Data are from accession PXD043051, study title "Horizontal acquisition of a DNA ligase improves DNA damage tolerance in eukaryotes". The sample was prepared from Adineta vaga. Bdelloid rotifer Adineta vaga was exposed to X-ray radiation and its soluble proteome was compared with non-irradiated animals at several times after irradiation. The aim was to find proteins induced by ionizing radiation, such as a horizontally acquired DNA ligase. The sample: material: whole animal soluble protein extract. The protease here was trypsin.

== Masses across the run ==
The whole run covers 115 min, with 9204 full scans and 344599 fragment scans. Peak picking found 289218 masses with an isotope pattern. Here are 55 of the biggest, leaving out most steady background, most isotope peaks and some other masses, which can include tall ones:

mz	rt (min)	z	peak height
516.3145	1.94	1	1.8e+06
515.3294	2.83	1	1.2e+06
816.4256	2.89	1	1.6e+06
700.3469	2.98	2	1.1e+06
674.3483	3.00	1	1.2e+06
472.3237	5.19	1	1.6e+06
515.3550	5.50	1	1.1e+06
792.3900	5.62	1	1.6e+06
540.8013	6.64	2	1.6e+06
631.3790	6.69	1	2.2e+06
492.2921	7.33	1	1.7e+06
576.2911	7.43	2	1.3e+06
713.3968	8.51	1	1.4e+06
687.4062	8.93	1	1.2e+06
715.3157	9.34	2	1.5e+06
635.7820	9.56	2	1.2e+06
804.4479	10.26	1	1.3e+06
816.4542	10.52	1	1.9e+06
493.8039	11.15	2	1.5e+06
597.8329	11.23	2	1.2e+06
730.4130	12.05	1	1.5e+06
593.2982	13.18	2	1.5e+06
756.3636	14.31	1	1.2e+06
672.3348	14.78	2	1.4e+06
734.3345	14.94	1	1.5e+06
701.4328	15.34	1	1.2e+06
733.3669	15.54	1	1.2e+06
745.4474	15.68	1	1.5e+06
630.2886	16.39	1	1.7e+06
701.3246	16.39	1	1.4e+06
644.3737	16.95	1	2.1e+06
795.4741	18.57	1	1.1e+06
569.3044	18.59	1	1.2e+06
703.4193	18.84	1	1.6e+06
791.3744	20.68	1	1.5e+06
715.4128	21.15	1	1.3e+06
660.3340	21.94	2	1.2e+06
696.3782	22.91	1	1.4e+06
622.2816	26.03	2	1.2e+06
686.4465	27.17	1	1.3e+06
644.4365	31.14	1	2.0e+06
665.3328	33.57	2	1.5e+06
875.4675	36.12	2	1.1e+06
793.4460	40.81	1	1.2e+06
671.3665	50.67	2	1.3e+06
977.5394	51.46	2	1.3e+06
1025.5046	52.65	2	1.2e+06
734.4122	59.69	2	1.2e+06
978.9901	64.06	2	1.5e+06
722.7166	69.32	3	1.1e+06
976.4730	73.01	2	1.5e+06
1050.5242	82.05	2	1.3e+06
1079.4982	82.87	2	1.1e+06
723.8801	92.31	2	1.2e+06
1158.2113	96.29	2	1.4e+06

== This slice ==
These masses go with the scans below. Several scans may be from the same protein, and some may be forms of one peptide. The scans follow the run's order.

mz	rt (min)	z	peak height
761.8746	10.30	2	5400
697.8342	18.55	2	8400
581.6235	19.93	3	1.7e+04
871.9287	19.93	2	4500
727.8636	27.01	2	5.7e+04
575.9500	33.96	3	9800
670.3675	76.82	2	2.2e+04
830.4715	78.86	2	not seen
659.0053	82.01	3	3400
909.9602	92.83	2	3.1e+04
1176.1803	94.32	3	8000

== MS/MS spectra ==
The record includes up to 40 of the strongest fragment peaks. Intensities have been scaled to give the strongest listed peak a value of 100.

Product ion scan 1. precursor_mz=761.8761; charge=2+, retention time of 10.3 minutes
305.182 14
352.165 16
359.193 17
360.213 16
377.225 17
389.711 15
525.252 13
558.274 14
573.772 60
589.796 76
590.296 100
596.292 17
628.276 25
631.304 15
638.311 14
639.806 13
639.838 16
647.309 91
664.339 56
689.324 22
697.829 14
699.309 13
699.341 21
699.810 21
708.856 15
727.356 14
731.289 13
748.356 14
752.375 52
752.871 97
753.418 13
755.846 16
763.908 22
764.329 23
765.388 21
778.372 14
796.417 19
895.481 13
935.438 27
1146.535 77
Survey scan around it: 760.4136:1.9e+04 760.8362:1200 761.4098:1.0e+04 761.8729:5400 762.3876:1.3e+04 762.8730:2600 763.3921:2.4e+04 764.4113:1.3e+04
Annotated peaks:
m/z 305.18: y3 +GTK
m/z 628.28: y5 +YC(cam)
m/z 727.36: y6 +V
m/z 935.44: y8 +HA
m/z 525.25: y9²⁺ +N
m/z 1146.54: y10 +P
m/z 573.77: y10²⁺
m/z 647.31: y11²⁺ +F
m/z 697.83: y12²⁺ +T
m/z 377.23: b3 +KTF
m/z 796.42: b7
m/z 895.48: b8 +V
m/z 638.31: b11²⁺ +YC(cam)G
m/z 689.32: y12-NH3²⁺
m/z 389.71: b7-H2O²⁺
m/z 752.87: p-H2O²⁺
Sequences that fit:
- KTFPNHAVYC(cam)GTK | 99%

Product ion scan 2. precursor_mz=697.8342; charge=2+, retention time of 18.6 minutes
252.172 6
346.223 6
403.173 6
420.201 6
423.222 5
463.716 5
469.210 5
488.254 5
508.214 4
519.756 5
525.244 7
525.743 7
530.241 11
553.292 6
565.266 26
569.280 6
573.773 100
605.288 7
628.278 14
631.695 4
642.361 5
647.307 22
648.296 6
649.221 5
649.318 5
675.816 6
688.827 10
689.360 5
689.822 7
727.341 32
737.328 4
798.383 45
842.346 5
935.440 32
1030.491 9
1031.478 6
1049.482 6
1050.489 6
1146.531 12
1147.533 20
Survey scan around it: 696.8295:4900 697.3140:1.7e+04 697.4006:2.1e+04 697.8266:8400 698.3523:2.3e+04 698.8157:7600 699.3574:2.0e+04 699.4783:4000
Compared with scan 1, the neutral mass is about 128.08 Da lighter. Shared peaks include scan 1's y5, y6, y8, y9²⁺, y10, y10²⁺ and y11²⁺.
Annotated peaks:
m/z 628.28: y5
m/z 727.34: y6 +V
m/z 798.38: y7 +A
m/z 935.44: y8 +H
m/z 1049.48: y9 +N
m/z 525.24: y9²⁺
m/z 1146.53: y10 +P
m/z 573.77: y10²⁺
m/z 647.31: y11²⁺ +F
m/z 1031.48: y9-H2O
m/z 565.27: y10-NH3²⁺
m/z 688.83: p-H2O²⁺
m/z 420.20: internal PNHA
m/z 525.74: y9²⁺ iso1
m/z 1050.49: y9 iso1
Sequences that fit:
- TFPNHAVYC(cam)GTK | 99%

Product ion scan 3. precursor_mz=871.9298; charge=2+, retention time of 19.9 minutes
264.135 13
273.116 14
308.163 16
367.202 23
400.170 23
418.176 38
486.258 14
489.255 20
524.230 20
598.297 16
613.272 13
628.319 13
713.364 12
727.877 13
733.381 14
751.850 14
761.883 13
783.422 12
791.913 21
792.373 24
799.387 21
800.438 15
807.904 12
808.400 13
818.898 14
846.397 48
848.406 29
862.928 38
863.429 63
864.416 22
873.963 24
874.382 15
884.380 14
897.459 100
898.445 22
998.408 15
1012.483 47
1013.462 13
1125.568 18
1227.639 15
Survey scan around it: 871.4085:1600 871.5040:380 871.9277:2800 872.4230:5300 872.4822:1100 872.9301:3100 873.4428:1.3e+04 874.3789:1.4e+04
Annotated peaks:
m/z 367.20: y3 +YGK
m/z 783.42: y6 +RPY
m/z 897.46: y7 +N
m/z 1012.48: y8 +D
m/z 1125.57: y9 +I
m/z 727.88: y12²⁺ +EVT
m/z 791.91: y13²⁺ +K
m/z 418.18: b3 +C(cam)KE
m/z 846.40: b7
m/z 400.17: b3-H2O
m/z 713.36: b6-H2O
m/z 598.30: b10-H2O²⁺
m/z 862.93: p-H2O²⁺
m/z 863.43: p-NH3²⁺
Sequences that fit:
- C(cam)KEVTIDNRPYYGK | 99%

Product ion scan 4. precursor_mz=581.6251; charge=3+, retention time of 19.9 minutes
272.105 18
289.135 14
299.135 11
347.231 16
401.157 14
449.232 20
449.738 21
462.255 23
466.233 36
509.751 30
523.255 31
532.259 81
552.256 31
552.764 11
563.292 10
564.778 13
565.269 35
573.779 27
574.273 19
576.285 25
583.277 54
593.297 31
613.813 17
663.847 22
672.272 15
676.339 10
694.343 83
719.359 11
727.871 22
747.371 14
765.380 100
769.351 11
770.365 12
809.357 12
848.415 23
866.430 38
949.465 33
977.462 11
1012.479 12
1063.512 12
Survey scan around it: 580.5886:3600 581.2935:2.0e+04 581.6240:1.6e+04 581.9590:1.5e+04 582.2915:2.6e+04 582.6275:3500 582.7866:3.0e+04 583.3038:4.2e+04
Annotated peaks:
m/z 449.23: y7²⁺
m/z 1012.48: y8 +D
m/z 563.29: y9²⁺ +I
m/z 613.81: y10²⁺ +T
m/z 727.87: y12²⁺ +EV
m/z 289.14: b2 +C(cam)K
m/z 770.37: b12²⁺
m/z 719.36: y12-NH3²⁺
m/z 272.11: b2-NH3
m/z 449.74: y7²⁺ iso1
Sequences that fit:
- C(cam)KEVTIDNRPYYGK | 90%

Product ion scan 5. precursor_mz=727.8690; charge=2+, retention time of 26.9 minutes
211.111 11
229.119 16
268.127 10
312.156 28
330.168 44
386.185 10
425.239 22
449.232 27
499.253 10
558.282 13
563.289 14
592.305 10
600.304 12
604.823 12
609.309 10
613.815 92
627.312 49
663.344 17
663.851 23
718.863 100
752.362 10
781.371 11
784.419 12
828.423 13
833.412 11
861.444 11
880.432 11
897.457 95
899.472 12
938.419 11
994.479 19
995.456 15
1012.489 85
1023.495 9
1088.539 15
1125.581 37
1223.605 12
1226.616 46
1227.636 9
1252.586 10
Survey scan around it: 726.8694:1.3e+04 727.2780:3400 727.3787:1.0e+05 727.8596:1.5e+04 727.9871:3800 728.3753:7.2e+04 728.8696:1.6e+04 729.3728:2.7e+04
Compared with scan 3, this peptide measures about 288.12 Da lighter. Recurring here: scan 3's y7, y8 and y9. Moved by the same mass: that scan's b7 to 558.28 (b5 here).
Annotated peaks:
m/z 627.31: y5
m/z 897.46: y7 +NR
m/z 449.23: y7²⁺
m/z 1012.49: y8 +D
m/z 1125.58: y9 +I
m/z 563.29: y9²⁺
m/z 1226.62: y10 +T
m/z 613.82: y10²⁺
m/z 663.34: y11²⁺ +V
m/z 229.12: b2 +EV
m/z 330.17: b3 +T
m/z 558.28: b5 +ID
m/z 828.42: b7 +NR
m/z 1088.54: b9 +PY
m/z 880.43: y7-NH3
m/z 994.48: y8-H2O
m/z 995.46: y8-NH3
m/z 211.11: b2-H2O
m/z 312.16: b3-H2O
m/z 425.24: b4-H2O
m/z 718.86: p-H2O²⁺
m/z 663.85: y11²⁺ iso1
Sequences that fit:
- EVTIDNRPYYGK | 99%

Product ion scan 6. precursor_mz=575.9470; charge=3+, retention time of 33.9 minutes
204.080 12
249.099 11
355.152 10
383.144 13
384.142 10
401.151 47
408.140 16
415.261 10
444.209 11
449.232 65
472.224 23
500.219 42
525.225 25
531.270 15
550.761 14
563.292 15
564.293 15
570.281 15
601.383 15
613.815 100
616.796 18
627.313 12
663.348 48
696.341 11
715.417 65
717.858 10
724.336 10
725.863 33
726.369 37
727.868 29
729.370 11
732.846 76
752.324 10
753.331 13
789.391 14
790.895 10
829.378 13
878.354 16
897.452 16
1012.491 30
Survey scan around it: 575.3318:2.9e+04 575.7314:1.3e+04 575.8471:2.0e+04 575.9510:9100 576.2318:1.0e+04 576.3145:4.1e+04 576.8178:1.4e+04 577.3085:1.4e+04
Against scan 3, the neutral mass is about 17.03 Da lighter. Recurring here: that scan's y7, y8 and y12²⁺. Moved by the same mass: scan 3's b3 to 401.15, b7 to 829.38.
Annotated peaks:
m/z 627.31: y5
m/z 897.45: y7 +NR
m/z 449.23: y7²⁺
m/z 1012.49: y8 +D
m/z 563.29: y9²⁺ +I
m/z 613.82: y10²⁺ +T
m/z 663.35: y11²⁺ +V
m/z 727.87: y12²⁺ +E
m/z 401.15: b3 +C(pyrocam)KE
m/z 500.22: b4 +V
m/z 829.38: b7 +TID
m/z 383.14: b3-H2O
m/z 696.34: b6-H2O
m/z 753.33: b12-NH3²⁺
m/z 472.22: a4
m/z 570.28: p-NH3³⁺
m/z 444.21: internal TIDN
m/z 531.27: internal NRPY
Sequences that fit:
- C(pyrocam)KEVTIDNRPYYGK | 75%
- other | 25%

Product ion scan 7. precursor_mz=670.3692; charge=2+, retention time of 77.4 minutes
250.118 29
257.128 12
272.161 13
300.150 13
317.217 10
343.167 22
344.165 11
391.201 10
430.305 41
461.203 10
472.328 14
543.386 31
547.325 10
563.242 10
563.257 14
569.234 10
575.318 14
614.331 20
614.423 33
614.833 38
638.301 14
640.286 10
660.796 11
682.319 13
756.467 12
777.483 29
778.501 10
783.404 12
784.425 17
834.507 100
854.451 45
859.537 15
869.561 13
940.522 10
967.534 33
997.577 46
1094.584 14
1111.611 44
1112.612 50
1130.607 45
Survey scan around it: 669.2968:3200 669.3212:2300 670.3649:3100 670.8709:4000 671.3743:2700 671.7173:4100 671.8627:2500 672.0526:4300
Annotated peaks:
m/z 317.22: y3 +GIK
m/z 430.31: y4 +L
m/z 543.39: y5 +I
m/z 614.42: y6 +A
m/z 777.48: y7 +Y
m/z 834.51: y8 +G
m/z 997.58: y9 +Y
m/z 1111.61: y10 +N
m/z 343.17: b3 +DIN
m/z 563.24: b5 +YG
m/z 1094.58: y10-NH3
m/z 1112.61: y10 iso1
Sequences that fit:
- DINYGYAILGIK | 99%

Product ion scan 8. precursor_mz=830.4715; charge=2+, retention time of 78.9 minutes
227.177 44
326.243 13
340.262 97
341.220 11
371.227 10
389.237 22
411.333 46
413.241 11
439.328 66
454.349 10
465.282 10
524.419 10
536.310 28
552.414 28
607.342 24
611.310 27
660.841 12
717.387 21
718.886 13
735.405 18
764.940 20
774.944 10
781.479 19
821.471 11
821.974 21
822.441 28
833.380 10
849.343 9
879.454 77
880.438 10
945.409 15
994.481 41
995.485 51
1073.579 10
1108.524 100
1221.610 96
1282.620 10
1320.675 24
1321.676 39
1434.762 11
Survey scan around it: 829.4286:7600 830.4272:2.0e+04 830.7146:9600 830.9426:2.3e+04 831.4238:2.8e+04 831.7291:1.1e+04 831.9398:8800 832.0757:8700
Annotated peaks:
m/z 389.24: y3 +EIK
m/z 536.31: y4 +F
m/z 607.34: y5 +A
m/z 735.41: y6 +Q
m/z 822.44: y7 +S
m/z 879.45: y8 +G
m/z 994.48: y9 +D
m/z 1108.52: y10 +N
m/z 1221.61: y11 +L
m/z 611.31: y11²⁺
m/z 1320.68: y12 +V
m/z 660.84: y12²⁺
m/z 717.39: y13²⁺ +L
m/z 227.18: b2 +IL
m/z 340.26: b3 +L
m/z 439.33: b4 +V
m/z 552.41: b5 +L
m/z 781.48: b7 +ND
m/z 371.23: y3-H2O
m/z 411.33: a4
m/z 524.42: a5
m/z 821.47: p-H2O²⁺
m/z 326.24: internal LLV
m/z 821.97: p-H2O²⁺ iso1
m/z 995.49: y9 iso1
m/z 1321.68: y12 iso1
Sequences that fit:
- ILLVLNDGSQAFEIK | 99%

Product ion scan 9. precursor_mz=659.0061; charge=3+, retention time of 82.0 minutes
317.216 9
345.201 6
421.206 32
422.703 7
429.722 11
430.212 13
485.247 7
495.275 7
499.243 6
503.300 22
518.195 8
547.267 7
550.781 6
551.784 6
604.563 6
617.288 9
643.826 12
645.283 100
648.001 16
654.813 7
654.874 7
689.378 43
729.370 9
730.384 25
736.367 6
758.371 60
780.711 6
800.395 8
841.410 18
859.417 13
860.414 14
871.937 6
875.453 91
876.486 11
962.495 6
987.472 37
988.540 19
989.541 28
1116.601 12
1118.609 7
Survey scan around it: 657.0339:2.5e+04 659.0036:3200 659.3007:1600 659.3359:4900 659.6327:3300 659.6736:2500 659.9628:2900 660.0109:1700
Annotated peaks:
m/z 317.22: y3 +GLK
m/z 503.30: y4 +W
m/z 689.38: y5 +W
m/z 875.45: y6 +W
m/z 988.54: y7 +I
m/z 1116.60: y8 +Q
m/z 730.38: y11²⁺ +EIT
m/z 645.28: b5
m/z 758.37: b6 +I
m/z 859.42: b7 +T
m/z 430.21: b7²⁺
m/z 987.47: b8 +Q
m/z 550.78: b9²⁺ +I
m/z 643.83: b10²⁺ +W
m/z 429.72: y6-NH3²⁺
m/z 841.41: b7-H2O
m/z 421.21: b7-H2O²⁺
m/z 617.29: a5
m/z 860.41: b7 iso1
Sequences that fit:
- RETEEITQIWWWGLK | 99%

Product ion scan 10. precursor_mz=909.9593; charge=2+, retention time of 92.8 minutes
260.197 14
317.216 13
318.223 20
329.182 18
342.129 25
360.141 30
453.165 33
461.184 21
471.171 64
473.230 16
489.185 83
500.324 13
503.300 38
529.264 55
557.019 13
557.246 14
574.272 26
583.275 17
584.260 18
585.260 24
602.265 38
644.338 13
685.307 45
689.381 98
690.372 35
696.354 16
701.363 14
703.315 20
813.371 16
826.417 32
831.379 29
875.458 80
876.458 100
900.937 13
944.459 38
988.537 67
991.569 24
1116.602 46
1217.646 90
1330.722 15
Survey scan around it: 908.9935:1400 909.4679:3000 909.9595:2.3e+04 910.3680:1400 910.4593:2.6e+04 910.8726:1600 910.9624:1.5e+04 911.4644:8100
Relative to scan 9, this peptide measures about 156.09 Da lighter. Shared peaks include that scan's y3, y4, y5, y6, y7 and y8. Shifted by that mass: scan 9's b5 to 489.19 (b4 here), b6 to 602.27 (b5 here), b7 to 703.32 (b6 here), b8 to 831.38 (b7 here).
Annotated peaks:
m/z 260.20: y2 +LK
m/z 317.22: y3 +G
m/z 503.30: y4 +W
m/z 689.38: y5 +W
m/z 875.46: y6 +W
m/z 988.54: y7 +I
m/z 1116.60: y8 +Q
m/z 1217.65: y9 +T
m/z 1330.72: y10 +I
m/z 360.14: b3 +ETE
m/z 489.19: b4 +E
m/z 602.27: b5 +I
m/z 703.32: b6 +T
m/z 831.38: b7 +Q
m/z 944.46: b8 +I
m/z 342.13: b3-H2O
m/z 471.17: b4-H2O
m/z 584.26: b5-H2O
m/z 685.31: b6-H2O
m/z 813.37: b7-H2O
m/z 574.27: a5
m/z 900.94: p-H2O²⁺
Sequences that fit:
- ETEEITQIWWWGLK | 99%

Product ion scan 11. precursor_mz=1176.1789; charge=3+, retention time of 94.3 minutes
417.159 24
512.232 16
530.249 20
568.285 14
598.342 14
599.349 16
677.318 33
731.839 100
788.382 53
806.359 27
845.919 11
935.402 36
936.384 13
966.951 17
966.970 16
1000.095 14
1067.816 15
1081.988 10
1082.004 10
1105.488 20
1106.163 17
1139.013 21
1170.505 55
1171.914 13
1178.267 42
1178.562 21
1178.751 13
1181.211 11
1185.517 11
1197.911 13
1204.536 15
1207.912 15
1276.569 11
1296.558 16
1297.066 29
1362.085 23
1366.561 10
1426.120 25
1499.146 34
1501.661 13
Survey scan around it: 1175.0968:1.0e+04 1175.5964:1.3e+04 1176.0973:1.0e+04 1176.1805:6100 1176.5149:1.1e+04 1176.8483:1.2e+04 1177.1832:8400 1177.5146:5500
Annotated peaks:
m/z 598.34: y4
m/z 568.29: y8²⁺
m/z 966.95: y15²⁺
m/z 1139.01: y18²⁺ +DND
m/z 1296.56: y20²⁺ +WE
m/z 1499.15: y23²⁺ +FEE
m/z 417.16: b4
m/z 530.25: b5 +L
m/z 677.32: b6 +F
m/z 806.36: b7 +E
m/z 935.40: b8 +E
m/z 512.23: b5-H2O
m/z 1170.51: p-NH3³⁺
m/z 1297.07: y20²⁺ iso1
Sequences that fit:
- DVDSLFEEWEDNDDDILPEDERHDYFIR | 90%

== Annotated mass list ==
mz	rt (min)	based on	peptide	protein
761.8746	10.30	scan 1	KTFPNHAVYC(cam)GTK	Oxidoreductase (A0A816FLI3)
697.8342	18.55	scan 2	TFPNHAVYC(cam)GTK	Oxidoreductase (A0A816FLI3)
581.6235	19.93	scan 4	C(cam)KEVTIDNRPYYGK	LDLR chaperone MESD (A0A818IYH1)
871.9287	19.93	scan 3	C(cam)KEVTIDNRPYYGK	LDLR chaperone MESD (A0A818IYH1)
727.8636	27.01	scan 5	EVTIDNRPYYGK	LDLR chaperone MESD (A0A818IYH1)
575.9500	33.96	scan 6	C(pyrocam)KEVTIDNRPYYGK (uncertain)	LDLR chaperone MESD (A0A818IYH1), if the peptide is right
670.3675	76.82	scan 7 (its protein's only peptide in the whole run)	DINYGYAILGIK	F-box domain-containing protein (A0A815LCJ9) (rests on one peptide)
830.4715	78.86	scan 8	ILLVLNDGSQAFEIK	LDLR chaperone MESD (A0A818IYH1)
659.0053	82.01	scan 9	RETEEITQIWWWGLK	LDLR chaperone MESD (A0A818IYH1)
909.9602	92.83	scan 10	ETEEITQIWWWGLK	LDLR chaperone MESD (A0A818IYH1)
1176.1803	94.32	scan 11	DVDSLFEEWEDNDDDILPEDERHDYFIR	LDLR chaperone MESD (A0A818IYH1)

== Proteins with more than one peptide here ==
- Scans 1 and 2: 2 peptides of Oxidoreductase (EDS130_LOCUS7205, A0A816FLI3, Adineta ricciae). These scans cover residues 139-151 of its 241 residues.
- Scans 3, 4, 5, 8, 9, 10 and 11: 6 peptides of LDLR chaperone MESD (IZO911_LOCUS12695, A0A818IYH1, Adineta steineri). These scans cover residues 45-72, 115-129, 145-159 and 168-181 of its 194 residues. Scan 6 may belong here too.